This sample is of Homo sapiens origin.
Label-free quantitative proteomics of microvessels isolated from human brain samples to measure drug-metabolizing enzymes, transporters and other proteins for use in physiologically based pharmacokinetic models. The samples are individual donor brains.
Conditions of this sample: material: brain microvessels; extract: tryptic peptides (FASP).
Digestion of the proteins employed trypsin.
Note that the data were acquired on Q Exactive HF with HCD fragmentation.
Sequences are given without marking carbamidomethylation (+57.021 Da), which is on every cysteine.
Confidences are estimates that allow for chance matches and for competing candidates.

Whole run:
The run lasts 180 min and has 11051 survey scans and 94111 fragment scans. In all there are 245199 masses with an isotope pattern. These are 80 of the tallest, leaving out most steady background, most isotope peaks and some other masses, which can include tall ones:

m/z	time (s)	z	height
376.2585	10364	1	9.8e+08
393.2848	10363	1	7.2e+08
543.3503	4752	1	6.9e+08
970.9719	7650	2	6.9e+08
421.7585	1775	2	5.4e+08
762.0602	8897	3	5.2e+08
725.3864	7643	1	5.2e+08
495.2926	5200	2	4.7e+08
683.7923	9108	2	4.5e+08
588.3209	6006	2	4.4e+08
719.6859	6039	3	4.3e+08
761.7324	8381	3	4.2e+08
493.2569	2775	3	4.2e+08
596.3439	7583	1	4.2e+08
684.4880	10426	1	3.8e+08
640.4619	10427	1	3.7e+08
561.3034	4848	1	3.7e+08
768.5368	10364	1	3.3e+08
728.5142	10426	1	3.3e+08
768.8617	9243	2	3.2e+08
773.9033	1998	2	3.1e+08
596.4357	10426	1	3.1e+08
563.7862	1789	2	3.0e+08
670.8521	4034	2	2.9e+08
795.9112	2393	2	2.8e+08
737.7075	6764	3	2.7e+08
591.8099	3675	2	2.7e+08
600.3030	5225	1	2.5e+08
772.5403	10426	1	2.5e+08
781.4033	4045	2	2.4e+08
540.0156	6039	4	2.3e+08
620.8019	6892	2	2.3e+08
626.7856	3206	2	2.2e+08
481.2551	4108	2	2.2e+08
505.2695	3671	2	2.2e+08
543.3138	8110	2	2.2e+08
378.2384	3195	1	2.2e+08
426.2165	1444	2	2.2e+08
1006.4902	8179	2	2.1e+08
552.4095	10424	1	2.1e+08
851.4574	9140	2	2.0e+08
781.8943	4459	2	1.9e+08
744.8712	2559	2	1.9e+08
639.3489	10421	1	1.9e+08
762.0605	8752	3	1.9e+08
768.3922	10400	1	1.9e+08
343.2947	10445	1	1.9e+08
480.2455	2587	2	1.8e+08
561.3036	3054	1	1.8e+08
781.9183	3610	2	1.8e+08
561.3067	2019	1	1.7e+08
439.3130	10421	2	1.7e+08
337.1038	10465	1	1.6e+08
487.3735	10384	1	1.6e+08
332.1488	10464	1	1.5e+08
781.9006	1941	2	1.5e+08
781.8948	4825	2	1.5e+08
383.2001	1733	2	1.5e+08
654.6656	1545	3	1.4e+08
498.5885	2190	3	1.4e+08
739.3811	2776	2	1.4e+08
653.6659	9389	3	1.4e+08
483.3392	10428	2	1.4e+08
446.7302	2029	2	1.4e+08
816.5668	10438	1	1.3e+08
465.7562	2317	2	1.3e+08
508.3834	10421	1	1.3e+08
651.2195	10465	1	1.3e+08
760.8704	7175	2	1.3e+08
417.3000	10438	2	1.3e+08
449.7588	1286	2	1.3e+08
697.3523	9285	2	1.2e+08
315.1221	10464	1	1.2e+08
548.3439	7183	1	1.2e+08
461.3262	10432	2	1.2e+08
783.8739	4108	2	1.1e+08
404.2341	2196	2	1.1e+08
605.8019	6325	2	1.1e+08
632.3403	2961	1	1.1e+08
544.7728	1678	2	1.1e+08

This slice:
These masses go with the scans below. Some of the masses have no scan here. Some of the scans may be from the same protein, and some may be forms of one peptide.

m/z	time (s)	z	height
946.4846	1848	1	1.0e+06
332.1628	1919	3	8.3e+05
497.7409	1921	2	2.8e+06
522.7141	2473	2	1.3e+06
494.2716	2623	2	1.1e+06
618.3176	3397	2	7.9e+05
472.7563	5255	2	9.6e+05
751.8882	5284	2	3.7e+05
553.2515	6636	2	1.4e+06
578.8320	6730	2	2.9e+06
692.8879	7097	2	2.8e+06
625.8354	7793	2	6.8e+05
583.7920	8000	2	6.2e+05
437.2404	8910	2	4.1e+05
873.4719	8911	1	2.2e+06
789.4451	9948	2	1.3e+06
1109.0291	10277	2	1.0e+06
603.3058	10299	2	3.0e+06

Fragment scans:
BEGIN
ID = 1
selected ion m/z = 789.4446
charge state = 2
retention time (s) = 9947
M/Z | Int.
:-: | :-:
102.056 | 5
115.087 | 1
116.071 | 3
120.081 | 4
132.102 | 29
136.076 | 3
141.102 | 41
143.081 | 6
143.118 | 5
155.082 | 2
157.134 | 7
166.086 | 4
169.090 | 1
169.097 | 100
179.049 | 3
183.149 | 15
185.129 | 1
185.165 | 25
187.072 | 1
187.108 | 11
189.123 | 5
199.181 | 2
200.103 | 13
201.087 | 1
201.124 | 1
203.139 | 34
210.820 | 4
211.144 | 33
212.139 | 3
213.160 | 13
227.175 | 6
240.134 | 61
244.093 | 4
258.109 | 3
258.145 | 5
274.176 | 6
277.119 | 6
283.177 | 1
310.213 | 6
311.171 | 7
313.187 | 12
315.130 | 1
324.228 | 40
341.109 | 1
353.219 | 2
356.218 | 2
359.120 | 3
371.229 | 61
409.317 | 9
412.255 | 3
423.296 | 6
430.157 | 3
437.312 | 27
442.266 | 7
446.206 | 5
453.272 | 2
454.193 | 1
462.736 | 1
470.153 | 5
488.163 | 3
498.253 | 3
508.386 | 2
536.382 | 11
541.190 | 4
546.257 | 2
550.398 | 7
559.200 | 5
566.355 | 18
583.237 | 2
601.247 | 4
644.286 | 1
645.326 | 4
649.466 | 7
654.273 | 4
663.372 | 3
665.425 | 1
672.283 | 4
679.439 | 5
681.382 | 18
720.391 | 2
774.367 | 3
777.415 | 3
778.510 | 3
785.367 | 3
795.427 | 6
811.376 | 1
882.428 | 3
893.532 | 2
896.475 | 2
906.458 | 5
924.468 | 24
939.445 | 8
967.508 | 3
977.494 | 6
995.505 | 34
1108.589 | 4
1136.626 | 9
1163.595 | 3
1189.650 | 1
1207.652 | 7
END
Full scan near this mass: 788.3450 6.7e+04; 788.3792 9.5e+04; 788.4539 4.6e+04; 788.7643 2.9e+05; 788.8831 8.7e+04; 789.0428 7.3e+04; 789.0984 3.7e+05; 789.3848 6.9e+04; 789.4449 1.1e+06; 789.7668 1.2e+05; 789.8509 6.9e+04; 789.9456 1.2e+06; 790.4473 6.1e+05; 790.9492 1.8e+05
Suggested sequence: LVPLLLEDGGEAPAAL, probability 99%
From: Cytoplasmic dynein 1 heavy chain 1 (DYNC1H1, Q14204)
Interpreted peaks:
102.056,immonium E
132.102,y1
185.129,y2-H2O
185.165,a2
203.139,y2
213.160,b2
240.134,internal-APA
244.093,internal-GGE
258.109,internal-GEA
274.176,y3
310.213,b3
311.171,internal-APAA
315.130,internal-GGEA
324.228,internal-PLL
353.219,y4-H2O
356.218,internal-LLE
359.120,internal-EDGG
371.229,y4
423.296,b4
437.312,internal-PLLL
442.266,y5
508.386,a5
536.382,b5
566.355,internal-PLLLE
649.466,b6
681.382,internal-PLLLED
778.510,b7
893.532,b8
1136.626,b11
1189.650,b12-H2O
1207.652,b12

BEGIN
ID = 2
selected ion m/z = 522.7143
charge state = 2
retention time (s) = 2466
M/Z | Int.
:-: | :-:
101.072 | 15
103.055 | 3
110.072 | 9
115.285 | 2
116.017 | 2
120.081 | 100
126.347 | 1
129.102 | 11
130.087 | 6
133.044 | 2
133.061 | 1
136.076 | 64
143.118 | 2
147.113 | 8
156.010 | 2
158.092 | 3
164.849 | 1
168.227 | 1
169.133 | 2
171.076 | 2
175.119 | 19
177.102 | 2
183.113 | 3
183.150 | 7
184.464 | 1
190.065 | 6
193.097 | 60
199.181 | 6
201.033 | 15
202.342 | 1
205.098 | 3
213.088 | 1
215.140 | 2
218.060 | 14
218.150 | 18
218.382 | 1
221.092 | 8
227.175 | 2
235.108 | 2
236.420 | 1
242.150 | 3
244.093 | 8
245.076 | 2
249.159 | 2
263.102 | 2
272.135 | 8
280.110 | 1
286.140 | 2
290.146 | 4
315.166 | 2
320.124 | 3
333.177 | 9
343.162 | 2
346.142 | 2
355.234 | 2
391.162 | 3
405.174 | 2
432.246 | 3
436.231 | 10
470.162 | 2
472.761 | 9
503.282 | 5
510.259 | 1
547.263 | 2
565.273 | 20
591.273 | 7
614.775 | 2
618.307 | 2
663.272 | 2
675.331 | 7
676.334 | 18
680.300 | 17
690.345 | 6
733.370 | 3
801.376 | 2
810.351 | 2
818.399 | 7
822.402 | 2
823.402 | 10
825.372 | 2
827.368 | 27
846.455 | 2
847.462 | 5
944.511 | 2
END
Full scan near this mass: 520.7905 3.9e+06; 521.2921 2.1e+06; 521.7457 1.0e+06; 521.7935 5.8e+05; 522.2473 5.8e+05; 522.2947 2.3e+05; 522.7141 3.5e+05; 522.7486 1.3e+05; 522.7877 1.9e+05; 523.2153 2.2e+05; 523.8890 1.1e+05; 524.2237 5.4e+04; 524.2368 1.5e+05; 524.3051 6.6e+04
Suggested sequence: GCFDEFNR, probability 99%
From: Cytoplasmic dynein 1 heavy chain 1 (DYNC1H1, Q14204) (or a close relative)
Interpreted peaks:
120.081,immonium F
133.044,immonium C(cam)
158.092,y1-NH3
175.119,y1
190.065,a2
218.060,b2
272.135,y2-NH3
391.162,internal-EFN
436.231,y3
547.263,y4-H2O
565.273,y4
663.272,y5-NH3
680.300,y5
827.368,y6

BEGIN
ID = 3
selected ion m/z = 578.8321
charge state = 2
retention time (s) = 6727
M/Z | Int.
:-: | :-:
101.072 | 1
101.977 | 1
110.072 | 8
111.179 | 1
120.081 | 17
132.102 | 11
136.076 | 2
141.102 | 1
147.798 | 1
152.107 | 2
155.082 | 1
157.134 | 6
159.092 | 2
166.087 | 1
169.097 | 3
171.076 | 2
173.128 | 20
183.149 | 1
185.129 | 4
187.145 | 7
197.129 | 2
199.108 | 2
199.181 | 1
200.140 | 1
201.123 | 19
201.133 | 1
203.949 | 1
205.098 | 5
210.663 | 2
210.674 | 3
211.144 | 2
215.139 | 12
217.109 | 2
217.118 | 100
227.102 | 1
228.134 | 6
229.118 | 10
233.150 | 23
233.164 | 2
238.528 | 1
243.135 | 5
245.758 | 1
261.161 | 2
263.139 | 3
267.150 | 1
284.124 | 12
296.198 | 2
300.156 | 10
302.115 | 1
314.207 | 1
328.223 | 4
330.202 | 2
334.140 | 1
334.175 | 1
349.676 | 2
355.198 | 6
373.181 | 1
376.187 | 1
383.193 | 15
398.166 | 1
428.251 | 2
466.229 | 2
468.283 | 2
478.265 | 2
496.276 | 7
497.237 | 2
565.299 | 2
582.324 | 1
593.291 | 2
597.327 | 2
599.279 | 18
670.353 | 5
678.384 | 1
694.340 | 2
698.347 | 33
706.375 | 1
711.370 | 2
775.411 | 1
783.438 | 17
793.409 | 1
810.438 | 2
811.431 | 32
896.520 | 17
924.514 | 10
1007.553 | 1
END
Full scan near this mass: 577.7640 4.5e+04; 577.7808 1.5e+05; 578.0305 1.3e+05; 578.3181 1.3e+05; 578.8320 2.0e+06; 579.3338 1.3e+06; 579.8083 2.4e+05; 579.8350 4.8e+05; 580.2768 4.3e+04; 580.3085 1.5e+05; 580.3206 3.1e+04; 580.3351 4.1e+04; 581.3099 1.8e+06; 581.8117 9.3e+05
Suggested sequence: RESPEVLLTL, probability 99%
From: Cytoplasmic dynein 1 heavy chain 1 (DYNC1H1, Q14204)
Interpreted peaks:
132.102,y1
215.139,y2-H2O
233.150,y2
328.223,y3-H2O
349.676,b6++
373.181,b3
599.279,b5
670.353,a6
698.347,b6
783.438,a7
811.431,b7
896.520,a8
924.514,b8
1007.553,b9-H2O

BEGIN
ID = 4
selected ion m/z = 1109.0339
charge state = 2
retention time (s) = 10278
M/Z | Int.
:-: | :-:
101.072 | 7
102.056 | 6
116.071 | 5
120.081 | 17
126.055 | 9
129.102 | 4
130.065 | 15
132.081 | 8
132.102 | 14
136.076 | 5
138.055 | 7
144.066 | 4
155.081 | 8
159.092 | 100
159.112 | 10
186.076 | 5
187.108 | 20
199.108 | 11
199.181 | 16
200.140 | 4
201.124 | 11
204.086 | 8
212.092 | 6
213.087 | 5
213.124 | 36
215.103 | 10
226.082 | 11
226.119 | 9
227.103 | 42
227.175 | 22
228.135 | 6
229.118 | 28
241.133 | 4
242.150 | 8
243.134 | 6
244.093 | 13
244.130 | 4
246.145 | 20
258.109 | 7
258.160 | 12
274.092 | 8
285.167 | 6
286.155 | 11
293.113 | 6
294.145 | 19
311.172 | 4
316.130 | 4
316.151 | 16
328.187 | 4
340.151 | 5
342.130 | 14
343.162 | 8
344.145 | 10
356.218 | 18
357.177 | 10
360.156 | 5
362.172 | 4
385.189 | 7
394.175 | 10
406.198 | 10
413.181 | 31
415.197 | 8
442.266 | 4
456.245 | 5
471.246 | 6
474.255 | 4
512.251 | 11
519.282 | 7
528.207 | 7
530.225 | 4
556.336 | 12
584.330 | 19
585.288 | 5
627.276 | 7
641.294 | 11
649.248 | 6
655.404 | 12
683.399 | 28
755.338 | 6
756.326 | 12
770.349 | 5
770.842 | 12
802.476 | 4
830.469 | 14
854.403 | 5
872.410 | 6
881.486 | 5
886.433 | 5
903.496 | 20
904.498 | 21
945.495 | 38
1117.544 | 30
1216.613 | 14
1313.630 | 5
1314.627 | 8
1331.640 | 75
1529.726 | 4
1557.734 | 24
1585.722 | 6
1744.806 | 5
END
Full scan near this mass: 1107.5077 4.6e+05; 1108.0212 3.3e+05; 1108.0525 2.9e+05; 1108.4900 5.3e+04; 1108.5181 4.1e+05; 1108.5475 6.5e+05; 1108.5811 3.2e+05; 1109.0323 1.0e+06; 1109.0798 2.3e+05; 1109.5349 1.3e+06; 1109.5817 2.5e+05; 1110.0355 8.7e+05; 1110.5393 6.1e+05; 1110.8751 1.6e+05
Suggested sequence: RQWIVFDGDVDPEWVENL, probability 99%
From: Cytoplasmic dynein 1 heavy chain 1 (DYNC1H1, Q14204)
Interpreted peaks:
101.072,immonium Q
102.056,immonium E
120.081,immonium F
132.102,y1
159.092,immonium W
228.135,y2-H2O
229.118,y2-NH3
246.145,y2
285.167,b2
342.130,internal-DPE
343.162,internal-VEN
357.177,y3-H2O
362.172,internal-VFD
413.181,internal-PEW
415.197,internal-EWV
456.245,y4-H2O
471.246,b3
474.255,y4
512.251,internal-PEWV
528.207,internal-DPEW
556.336,a4
584.330,b4
641.294,internal-PEWVE
655.404,a5
683.399,b5
755.338,internal-PEWVEN
802.476,a6
830.469,b6
872.410,b14++
886.433,y7
945.495,b7
1117.544,b9
1216.613,b10
1313.630,b11-H2O
1314.627,b11-H2O isotope
1331.640,b11
1557.734,b13

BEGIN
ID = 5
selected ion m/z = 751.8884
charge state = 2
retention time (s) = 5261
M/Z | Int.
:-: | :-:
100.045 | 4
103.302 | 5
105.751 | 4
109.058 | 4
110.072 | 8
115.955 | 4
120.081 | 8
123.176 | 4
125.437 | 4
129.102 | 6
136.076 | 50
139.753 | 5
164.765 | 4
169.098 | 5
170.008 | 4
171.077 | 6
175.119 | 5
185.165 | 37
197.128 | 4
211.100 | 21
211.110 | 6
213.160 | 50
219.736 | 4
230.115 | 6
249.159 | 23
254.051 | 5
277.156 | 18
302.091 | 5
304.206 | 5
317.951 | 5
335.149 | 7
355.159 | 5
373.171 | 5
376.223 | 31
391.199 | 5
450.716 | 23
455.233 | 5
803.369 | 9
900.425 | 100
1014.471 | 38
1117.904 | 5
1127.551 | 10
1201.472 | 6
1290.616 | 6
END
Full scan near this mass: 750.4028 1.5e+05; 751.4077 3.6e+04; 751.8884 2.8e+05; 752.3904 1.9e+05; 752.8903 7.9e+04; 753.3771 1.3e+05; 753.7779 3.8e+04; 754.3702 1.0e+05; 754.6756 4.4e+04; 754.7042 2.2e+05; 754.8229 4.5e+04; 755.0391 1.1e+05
Suggested sequence: VIYLNPPIEECR, probability 99%
From: Cytoplasmic dynein 1 heavy chain 1 (DYNC1H1, Q14204)
Interpreted peaks:
136.076,immonium Y
175.119,y1
185.165,a2
213.160,b2
249.159,internal-IY-CO
277.156,internal-IY
335.149,y2
376.223,b3
391.199,internal-YLN
450.716,y7++
803.369,y6
900.425,y7
1014.471,y8
1127.551,y9
1290.616,y10

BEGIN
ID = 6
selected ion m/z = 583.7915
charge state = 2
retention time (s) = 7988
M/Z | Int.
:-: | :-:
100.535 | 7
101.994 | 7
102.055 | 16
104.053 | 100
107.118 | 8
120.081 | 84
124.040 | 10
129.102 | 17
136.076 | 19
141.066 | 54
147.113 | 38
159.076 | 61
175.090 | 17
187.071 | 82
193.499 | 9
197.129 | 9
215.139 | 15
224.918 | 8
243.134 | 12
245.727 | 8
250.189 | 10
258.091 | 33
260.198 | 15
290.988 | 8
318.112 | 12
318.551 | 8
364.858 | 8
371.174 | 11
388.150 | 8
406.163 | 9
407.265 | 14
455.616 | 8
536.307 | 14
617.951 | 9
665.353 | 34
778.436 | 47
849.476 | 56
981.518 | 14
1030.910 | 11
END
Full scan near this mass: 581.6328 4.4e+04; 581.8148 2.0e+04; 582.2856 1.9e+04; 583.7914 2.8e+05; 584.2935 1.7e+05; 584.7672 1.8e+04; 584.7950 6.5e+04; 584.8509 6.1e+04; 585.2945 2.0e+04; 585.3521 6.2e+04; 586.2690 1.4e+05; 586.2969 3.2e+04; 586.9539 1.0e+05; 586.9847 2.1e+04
Suggested sequence: GEMALEEFLK, probability 99%
From: Cytoplasmic dynein 1 heavy chain 1 (DYNC1H1, Q14204)
Interpreted peaks:
102.055,immonium E
104.053,immonium M
120.081,immonium F
129.102,y1-H2O
147.113,y1
159.076,a2
187.071,b2
215.139,internal-LE-CO
243.134,internal-LE
260.198,y2
318.112,b3
388.150,internal-EEF-H2O
406.163,internal-EEF
407.265,y3
536.307,y4
665.353,y5
778.436,y6
849.476,y7

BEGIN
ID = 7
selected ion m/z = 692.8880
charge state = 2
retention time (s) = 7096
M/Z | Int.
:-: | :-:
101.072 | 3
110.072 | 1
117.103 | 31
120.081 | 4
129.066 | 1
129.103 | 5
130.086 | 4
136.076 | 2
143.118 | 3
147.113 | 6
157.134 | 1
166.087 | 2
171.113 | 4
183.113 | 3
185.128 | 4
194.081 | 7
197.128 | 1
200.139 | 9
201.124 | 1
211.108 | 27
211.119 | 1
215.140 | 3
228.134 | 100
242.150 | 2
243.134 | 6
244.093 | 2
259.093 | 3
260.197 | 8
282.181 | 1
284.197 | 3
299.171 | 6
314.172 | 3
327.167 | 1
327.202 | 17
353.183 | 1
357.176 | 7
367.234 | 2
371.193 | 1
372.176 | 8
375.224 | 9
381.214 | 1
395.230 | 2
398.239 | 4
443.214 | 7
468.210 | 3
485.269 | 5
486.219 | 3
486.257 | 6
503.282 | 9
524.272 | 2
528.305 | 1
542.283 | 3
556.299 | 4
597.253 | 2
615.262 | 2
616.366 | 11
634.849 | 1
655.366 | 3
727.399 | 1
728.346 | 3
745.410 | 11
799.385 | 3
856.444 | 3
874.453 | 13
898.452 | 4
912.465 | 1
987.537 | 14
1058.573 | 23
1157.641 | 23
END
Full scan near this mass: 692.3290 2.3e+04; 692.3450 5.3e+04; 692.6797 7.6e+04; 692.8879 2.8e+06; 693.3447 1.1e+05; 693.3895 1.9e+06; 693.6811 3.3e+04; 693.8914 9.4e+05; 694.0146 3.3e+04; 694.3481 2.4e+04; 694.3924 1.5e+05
Suggested sequence: VQVALEELQDLK, probability 99%
From: Cytoplasmic dynein 1 heavy chain 1 (DYNC1H1, Q14204)
Interpreted peaks:
101.072,immonium Q
129.103,y1-H2O
130.086,y1-NH3
143.118,internal-VA-CO
147.113,y1
157.134,internal-AL-CO
171.113,internal-VA
185.128,internal-AL
200.139,a2
211.108,b2-NH3
215.140,internal-LE-CO
228.134,b2
242.150,internal-LQ
243.134,internal-LE
244.093,internal-QD
259.093,internal-EE
260.197,y2
284.197,internal-VAL
299.171,internal-QVA
314.172,internal-ALE
327.202,b3
353.183,internal-ELQ-H2O
357.176,internal-LQD
371.193,internal-ELQ
372.176,internal-LEE
375.224,y3
381.214,b4-NH3
398.239,b4
443.214,internal-ALEE
485.269,y4-H2O
486.219,internal-ELQD
486.257,y4-NH3
503.282,y4
616.366,y5
727.399,y6-H2O
745.410,y6
856.444,y7-H2O
874.453,y7
987.537,y8
1058.573,y9
1157.641,y10

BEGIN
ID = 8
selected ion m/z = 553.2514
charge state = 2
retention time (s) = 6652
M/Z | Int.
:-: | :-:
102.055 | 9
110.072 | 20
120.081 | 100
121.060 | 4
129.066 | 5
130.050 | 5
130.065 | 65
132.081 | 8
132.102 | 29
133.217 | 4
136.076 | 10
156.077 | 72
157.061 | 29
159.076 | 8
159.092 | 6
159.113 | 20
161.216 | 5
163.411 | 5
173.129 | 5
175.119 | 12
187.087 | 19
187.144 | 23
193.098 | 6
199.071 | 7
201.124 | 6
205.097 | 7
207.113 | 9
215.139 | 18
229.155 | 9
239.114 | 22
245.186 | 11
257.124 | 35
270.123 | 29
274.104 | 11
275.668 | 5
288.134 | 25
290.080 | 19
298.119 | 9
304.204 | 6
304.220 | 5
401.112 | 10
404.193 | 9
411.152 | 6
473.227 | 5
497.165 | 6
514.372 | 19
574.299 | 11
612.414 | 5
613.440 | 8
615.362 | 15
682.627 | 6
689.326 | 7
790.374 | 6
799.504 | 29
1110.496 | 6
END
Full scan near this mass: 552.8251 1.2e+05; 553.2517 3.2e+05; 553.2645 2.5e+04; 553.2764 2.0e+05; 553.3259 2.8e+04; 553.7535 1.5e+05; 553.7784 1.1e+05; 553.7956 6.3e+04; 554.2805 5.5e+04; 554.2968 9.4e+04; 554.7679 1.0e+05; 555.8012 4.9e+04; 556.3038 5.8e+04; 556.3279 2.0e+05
Suggested sequence: EWTDGLFTH, probability 99%
From: Cytoplasmic dynein 1 heavy chain 1 (DYNC1H1, Q14204)
Interpreted peaks:
102.055,a1
110.072,immonium H
120.081,immonium F
156.077,y1
159.092,immonium W
239.114,y2-H2O
257.124,y2
274.104,internal-TDG
288.134,a2
298.119,b2-H2O
404.193,y3
574.299,y5
689.326,y6
790.374,y7

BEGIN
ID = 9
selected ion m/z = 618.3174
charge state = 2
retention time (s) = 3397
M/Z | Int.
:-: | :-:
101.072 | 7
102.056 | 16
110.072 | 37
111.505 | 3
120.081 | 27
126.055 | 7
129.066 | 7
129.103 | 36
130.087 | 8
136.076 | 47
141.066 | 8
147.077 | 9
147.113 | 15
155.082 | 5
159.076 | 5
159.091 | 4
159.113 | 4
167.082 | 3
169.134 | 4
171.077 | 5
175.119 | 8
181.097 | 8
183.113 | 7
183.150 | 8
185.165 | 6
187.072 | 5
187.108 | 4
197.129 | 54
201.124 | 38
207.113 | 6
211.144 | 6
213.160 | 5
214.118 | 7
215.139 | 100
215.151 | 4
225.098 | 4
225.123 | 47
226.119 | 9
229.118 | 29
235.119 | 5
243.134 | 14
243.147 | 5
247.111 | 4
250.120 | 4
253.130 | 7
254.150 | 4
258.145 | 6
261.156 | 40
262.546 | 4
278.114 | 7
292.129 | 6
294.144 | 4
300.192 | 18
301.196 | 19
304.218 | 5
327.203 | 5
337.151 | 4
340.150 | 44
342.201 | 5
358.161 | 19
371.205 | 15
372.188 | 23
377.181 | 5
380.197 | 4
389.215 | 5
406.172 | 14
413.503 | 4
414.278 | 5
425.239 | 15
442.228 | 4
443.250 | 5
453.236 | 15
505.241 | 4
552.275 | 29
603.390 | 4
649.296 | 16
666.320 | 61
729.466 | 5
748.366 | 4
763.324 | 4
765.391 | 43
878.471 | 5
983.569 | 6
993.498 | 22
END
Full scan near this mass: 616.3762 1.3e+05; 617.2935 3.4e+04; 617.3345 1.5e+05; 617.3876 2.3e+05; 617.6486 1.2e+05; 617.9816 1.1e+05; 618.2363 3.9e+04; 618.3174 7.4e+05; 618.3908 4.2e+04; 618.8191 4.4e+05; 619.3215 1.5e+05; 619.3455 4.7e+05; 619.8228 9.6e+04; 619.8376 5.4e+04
Suggested sequence: ELDLVNYQNK, probability 99%
From: Cytoplasmic dynein 1 heavy chain 1 (DYNC1H1, Q14204)
Interpreted peaks:
101.072,immonium Q
102.056,a1
129.103,y1-H2O
130.087,y1-NH3
136.076,immonium Y
147.113,y1
185.165,internal-LV-CO
201.124,internal-LD-CO
213.160,internal-LV
214.118,internal-VN
215.139,a2
225.123,b2-H2O
229.118,internal-LD
243.134,b2
243.147,y2-H2O
250.120,internal-NY-CO
261.156,y2
278.114,internal-NY
292.129,internal-YQ
327.203,internal-LVN
340.150,b3-H2O
342.201,internal-LDL
358.161,b3
371.205,y3-H2O
372.188,y3-NH3
377.181,internal-VNY
389.215,y3
406.172,internal-NYQ
442.228,internal-DLVN
453.236,b4-H2O
505.241,internal-VNYQ
552.275,y4
649.296,y5-NH3
666.320,y5
748.366,y6-NH3
765.391,y6
878.471,y7
993.498,y8

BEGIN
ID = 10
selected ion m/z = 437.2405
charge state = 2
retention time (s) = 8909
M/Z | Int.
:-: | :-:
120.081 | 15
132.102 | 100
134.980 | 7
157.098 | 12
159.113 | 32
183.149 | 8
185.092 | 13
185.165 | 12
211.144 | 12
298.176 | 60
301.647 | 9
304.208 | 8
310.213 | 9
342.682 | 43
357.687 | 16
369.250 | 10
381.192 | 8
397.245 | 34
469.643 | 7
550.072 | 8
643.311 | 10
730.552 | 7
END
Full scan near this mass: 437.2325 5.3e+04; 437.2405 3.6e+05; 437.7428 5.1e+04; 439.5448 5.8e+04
Suggested sequence: SPLVMDVL, probability 99%
From: Cytoplasmic dynein 1 heavy chain 1 (DYNC1H1, Q14204)
Interpreted peaks:
132.102,y1
157.098,a2
183.149,internal-PL-CO
185.092,b2
211.144,internal-PL
298.176,b3
310.213,internal-PLV
369.250,a4
397.245,b4
643.311,b6

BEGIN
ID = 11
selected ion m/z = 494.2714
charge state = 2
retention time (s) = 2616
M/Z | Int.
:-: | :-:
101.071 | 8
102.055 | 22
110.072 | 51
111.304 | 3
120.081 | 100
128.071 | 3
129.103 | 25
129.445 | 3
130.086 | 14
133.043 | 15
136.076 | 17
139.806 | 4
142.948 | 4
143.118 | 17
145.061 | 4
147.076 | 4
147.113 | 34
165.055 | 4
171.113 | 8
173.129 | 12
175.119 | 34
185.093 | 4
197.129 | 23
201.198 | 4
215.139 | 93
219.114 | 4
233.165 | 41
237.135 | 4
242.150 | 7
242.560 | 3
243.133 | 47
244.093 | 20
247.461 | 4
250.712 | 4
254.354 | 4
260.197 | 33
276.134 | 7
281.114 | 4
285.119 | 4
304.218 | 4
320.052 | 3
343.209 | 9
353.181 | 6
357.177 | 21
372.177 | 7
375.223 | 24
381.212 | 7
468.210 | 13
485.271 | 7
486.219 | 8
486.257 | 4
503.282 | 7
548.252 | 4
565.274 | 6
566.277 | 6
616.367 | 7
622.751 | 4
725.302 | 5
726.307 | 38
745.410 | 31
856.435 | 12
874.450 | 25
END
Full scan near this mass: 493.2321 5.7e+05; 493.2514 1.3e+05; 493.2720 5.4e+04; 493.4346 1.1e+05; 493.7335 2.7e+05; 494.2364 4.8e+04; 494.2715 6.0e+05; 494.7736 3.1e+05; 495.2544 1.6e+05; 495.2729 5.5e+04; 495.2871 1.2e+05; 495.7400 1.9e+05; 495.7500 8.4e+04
Compared with scan 7, this peptide measures about 397.23 Da lighter. Recurring here: that scan's y1, y2, y3, y4, y5, y6 and y7.
Suggested sequence: LEELQDLK, probability 99%
From: Cytoplasmic dynein 1 heavy chain 1 (DYNC1H1, Q14204)
Interpreted peaks:
101.071,immonium Q
102.055,immonium E
129.103,y1-H2O
130.086,y1-NH3
147.113,y1
215.139,a2
243.133,b2
260.197,y2
357.177,internal-LQD
372.177,b3
375.223,y3
485.271,parent-H2O++
486.219,internal-ELQD
486.257,y4-NH3
503.282,y4
616.367,y5
745.410,y6
856.435,y7-H2O
874.450,y7

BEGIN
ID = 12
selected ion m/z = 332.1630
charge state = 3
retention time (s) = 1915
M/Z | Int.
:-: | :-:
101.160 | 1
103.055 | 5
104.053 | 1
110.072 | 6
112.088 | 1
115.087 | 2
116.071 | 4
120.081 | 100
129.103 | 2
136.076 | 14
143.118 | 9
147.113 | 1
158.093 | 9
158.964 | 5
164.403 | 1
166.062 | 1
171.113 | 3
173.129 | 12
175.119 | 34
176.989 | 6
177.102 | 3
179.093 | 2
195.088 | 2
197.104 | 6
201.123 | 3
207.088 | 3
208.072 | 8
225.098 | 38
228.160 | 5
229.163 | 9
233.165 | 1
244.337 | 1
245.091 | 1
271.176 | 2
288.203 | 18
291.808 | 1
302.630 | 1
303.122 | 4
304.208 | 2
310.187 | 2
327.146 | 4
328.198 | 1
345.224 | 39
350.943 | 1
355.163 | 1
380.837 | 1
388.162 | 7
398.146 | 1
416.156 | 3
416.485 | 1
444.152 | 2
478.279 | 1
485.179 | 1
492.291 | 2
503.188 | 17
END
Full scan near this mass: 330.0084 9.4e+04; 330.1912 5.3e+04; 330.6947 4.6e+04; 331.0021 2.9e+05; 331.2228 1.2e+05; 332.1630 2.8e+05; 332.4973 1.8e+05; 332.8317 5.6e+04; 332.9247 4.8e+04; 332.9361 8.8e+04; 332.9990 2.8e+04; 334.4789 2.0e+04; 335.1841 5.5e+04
Suggested sequence: SHYDFGLR, probability 99%
From: Cytoplasmic dynein 1 heavy chain 1 (DYNC1H1, Q14204)
Interpreted peaks:
110.072,immonium H
112.088,immonium R-NH3
120.081,immonium F
136.076,immonium Y
143.118,internal-GL-CO
158.093,y1-NH3
171.113,internal-GL
175.119,y1
197.104,a2
207.088,b2-H2O
225.098,b2
271.176,y2-NH3
288.203,y2
328.198,y3-NH3
345.224,y3
388.162,b3
416.156,internal-HYD
485.179,b4-H2O
492.291,y4
503.188,b4

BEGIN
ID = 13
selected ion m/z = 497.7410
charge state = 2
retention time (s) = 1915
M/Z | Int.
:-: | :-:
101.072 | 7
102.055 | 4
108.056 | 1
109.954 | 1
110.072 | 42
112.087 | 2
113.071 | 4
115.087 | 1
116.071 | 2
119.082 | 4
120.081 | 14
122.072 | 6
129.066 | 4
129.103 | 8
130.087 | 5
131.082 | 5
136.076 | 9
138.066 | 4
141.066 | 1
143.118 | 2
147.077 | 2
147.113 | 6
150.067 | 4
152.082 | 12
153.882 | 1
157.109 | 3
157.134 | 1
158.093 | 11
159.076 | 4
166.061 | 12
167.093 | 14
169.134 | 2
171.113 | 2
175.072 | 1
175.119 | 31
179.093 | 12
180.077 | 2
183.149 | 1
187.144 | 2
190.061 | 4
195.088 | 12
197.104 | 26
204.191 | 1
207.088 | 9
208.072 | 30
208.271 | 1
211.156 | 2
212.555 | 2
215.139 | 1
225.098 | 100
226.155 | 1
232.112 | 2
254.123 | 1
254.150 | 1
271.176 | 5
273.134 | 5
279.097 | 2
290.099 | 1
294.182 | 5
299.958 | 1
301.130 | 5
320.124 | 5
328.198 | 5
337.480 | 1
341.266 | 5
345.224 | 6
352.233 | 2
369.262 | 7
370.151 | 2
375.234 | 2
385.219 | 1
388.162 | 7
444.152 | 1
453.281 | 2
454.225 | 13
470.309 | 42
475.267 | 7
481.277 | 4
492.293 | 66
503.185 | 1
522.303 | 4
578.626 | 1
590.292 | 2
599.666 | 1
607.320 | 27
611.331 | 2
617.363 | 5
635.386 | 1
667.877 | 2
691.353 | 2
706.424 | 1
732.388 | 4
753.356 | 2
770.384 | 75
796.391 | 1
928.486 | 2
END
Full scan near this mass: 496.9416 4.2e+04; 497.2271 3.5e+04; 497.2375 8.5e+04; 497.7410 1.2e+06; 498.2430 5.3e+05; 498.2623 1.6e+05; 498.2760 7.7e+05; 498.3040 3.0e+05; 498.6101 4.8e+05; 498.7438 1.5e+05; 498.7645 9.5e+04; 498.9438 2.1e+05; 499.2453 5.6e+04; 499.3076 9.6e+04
Same neutral mass as scan 12, at another charge and at about the same time. Recurring here: that scan's b2, b3, b4, y1, y3 and y4.
Suggested sequence: SHYDFGLR, probability 99%
From: Cytoplasmic dynein 1 heavy chain 1 (DYNC1H1, Q14204)
Interpreted peaks:
110.072,immonium H
112.087,immonium R-NH3
120.081,immonium F
136.076,immonium Y
143.118,internal-GL-CO
157.109,y1-H2O
158.093,y1-NH3
171.113,internal-GL
175.119,y1
197.104,a2
207.088,b2-H2O
225.098,b2
271.176,y2-NH3
273.134,internal-HY-CO
279.097,internal-YD
301.130,internal-HY
320.124,internal-DFG
328.198,y3-NH3
345.224,y3
370.151,b3-H2O
388.162,b3
454.225,y7++
475.267,y4-NH3
492.293,y4
503.185,b4
590.292,y5-NH3
607.320,y5
753.356,y6-NH3
770.384,y6

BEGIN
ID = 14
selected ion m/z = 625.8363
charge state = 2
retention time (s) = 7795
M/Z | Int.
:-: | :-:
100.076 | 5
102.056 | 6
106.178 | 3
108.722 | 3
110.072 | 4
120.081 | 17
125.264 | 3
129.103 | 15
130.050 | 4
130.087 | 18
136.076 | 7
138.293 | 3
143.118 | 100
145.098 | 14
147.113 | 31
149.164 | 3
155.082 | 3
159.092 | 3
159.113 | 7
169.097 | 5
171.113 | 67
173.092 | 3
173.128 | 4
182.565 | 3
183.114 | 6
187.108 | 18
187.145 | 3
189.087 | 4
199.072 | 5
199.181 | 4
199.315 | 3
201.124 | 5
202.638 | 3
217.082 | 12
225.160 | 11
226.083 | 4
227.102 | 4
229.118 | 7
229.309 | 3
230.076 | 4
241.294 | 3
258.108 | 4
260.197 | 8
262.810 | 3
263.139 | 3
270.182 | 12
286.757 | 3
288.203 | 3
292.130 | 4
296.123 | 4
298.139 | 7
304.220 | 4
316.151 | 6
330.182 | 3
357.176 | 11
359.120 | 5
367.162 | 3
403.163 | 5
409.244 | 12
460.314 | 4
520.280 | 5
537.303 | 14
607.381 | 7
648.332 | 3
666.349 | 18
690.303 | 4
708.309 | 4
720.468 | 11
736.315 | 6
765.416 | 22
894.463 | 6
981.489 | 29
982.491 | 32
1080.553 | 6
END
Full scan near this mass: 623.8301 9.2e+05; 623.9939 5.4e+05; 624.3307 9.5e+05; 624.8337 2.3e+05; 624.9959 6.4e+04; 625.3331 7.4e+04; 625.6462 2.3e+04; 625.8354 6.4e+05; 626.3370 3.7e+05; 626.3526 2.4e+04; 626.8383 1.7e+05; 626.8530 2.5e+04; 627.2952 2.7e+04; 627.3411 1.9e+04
Suggested sequence: GIVSEVEQYVK, probability 99%
From: Cytoplasmic dynein 1 heavy chain 1 (DYNC1H1, Q14204)
Interpreted peaks:
102.056,immonium E
129.103,y1-H2O
130.087,y1-NH3
136.076,immonium Y
143.118,a2
147.113,y1
159.113,internal-VS-CO
169.097,internal-VS-H2O
171.113,b2
187.108,internal-VS
189.087,internal-SE-CO
199.072,internal-SE-H2O
201.124,internal-EV-CO
217.082,internal-SE
229.118,internal-EV
258.108,internal-EQ
263.139,internal-YV
270.182,b3
292.130,internal-QY
298.139,internal-VSE-H2O
316.151,internal-VSE
357.176,internal-VEQ
409.244,y3
520.280,y4-NH3
537.303,y4
648.332,y5-H2O
666.349,y5
765.416,y6
894.463,y7
981.489,y8
982.491,y8 isotope
1080.553,y9

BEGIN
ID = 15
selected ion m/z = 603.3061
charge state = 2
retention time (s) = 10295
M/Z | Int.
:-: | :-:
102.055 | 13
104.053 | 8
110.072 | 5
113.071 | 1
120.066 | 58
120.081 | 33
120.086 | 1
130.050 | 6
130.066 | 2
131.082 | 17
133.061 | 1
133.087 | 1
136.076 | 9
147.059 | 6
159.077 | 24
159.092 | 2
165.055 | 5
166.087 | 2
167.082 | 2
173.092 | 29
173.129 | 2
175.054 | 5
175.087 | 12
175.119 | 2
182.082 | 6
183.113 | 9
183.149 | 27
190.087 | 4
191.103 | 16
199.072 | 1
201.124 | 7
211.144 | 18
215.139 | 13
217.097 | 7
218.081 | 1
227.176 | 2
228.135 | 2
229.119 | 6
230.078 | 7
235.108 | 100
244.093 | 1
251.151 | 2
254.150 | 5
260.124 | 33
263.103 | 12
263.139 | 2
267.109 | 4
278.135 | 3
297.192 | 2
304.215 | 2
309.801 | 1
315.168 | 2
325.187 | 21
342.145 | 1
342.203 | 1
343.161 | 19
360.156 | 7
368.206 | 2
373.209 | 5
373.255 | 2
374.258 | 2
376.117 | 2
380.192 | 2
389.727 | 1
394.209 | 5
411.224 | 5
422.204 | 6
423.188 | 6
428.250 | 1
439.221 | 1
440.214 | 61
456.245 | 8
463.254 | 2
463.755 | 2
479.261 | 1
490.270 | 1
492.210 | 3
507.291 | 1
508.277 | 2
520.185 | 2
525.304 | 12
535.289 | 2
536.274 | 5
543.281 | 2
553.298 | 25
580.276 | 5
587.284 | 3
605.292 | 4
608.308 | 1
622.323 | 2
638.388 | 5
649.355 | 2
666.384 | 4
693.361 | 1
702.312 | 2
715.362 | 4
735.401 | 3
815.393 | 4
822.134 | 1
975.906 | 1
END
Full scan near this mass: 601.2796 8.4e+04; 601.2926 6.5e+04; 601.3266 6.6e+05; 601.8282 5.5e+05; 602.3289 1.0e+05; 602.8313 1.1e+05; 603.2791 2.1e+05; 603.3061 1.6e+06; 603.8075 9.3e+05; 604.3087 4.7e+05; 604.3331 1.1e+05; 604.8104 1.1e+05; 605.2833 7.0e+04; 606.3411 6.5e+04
Suggested sequence: DFPLNDLLSAT, probability 99%
From: Cytoplasmic dynein 1 heavy chain 1 (DYNC1H1, Q14204)
Interpreted peaks:
102.055,y1-H2O
120.066,y1
120.081,immonium F
131.082,internal-SA-CO
159.077,internal-SA
173.092,y2-H2O
173.129,internal-LS-CO
183.113,internal-LS-H2O
183.149,internal-PL-CO
191.103,y2
201.124,internal-LS
211.144,internal-PL
227.176,internal-LL
228.135,internal-LN
229.119,internal-DL
230.078,internal-ND
235.108,a2
260.124,y3-H2O
263.103,b2
278.135,y3
325.187,internal-PLN
342.145,b3-H2O
342.203,internal-DLL
343.161,internal-LND
360.156,b3
373.209,y4-H2O
440.214,internal-PLND
456.245,internal-LNDL
553.298,internal-PLNDL
587.284,b5
666.384,internal-PLNDLL
702.312,b6
715.362,y7-H2O
815.393,b7

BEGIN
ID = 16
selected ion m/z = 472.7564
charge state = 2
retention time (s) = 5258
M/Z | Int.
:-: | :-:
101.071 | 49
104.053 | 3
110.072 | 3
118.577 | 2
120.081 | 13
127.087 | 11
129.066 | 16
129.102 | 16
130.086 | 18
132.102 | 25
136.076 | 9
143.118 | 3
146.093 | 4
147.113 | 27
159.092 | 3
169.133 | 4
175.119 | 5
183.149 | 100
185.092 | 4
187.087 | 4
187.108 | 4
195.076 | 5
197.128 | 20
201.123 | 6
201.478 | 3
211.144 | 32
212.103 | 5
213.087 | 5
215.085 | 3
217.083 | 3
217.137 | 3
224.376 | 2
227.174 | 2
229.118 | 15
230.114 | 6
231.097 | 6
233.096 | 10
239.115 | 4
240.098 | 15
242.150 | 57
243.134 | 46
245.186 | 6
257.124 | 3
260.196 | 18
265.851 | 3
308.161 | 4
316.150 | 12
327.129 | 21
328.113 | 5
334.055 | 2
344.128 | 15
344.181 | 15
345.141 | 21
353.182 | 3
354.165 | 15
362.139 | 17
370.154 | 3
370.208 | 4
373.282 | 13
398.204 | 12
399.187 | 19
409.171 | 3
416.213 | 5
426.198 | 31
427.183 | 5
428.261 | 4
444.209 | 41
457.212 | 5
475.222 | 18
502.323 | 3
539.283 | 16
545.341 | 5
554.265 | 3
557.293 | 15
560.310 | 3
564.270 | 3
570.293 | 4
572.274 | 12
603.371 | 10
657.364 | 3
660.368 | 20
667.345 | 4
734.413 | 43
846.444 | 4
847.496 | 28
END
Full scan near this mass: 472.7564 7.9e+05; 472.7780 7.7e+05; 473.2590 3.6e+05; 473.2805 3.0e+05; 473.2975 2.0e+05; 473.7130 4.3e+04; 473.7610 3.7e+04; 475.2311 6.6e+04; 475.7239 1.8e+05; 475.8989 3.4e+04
Suggested sequence: QTDVLQQL, probability 99%
From: Cytoplasmic dynein 1 heavy chain 1 (DYNC1H1, Q14204)
Interpreted peaks:
101.071,a1
132.102,y1
212.103,b2-H2O
213.087,b2-NH3
230.114,b2
242.150,y2-H2O
243.134,y2-NH3
316.150,internal-TDV
327.129,b3-H2O
328.113,b3-NH3
345.141,b3
370.208,y3-H2O
416.213,a4
426.198,b4-H2O
427.183,b4-NH3
444.209,b4
539.283,b5-H2O
557.293,b5
667.345,b6-H2O

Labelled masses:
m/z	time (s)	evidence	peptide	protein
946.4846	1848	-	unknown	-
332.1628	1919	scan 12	SHYDFGLR	DYNC1H1
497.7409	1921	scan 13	SHYDFGLR	DYNC1H1
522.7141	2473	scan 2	GCFDEFNR	DYNC1H1 (or a close relative)
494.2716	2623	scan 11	LEELQDLK	DYNC1H1
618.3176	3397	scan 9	ELDLVNYQNK	DYNC1H1
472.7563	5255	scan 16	QTDVLQQL	DYNC1H1
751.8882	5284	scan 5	VIYLNPPIEECR	DYNC1H1
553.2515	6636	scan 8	EWTDGLFTH	DYNC1H1
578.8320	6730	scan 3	RESPEVLLTL	DYNC1H1
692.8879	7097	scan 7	VQVALEELQDLK	DYNC1H1
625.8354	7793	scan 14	GIVSEVEQYVK	DYNC1H1
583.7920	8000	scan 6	GEMALEEFLK	DYNC1H1
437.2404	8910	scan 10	SPLVMDVL	DYNC1H1
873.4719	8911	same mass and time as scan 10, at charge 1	SPLVMDVL	DYNC1H1
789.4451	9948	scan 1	LVPLLLEDGGEAPAAL	DYNC1H1
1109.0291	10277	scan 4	RQWIVFDGDVDPEWVENL	DYNC1H1
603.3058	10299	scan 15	DFPLNDLLSAT	DYNC1H1

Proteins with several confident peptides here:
- Scans 1, 2, 3, 4, 5, 6, 7, 8, 9, 10, 11, 12, 13, 14, 15 and 16: 15 peptides of Cytoplasmic dynein 1 heavy chain 1 (DYNC1H1, Q14204). These scans cover residues 37-52, 292-301, 338-348, 968-979, 1042-1052, 1319-1330, 1455-1464, 1474-1483, 1585-1592, 1850-1857, 1955-1962, 2084-2091, 2274-2282 and 2298-2315 of its 4646 residues. 1 of the peptides could also come from a close relative.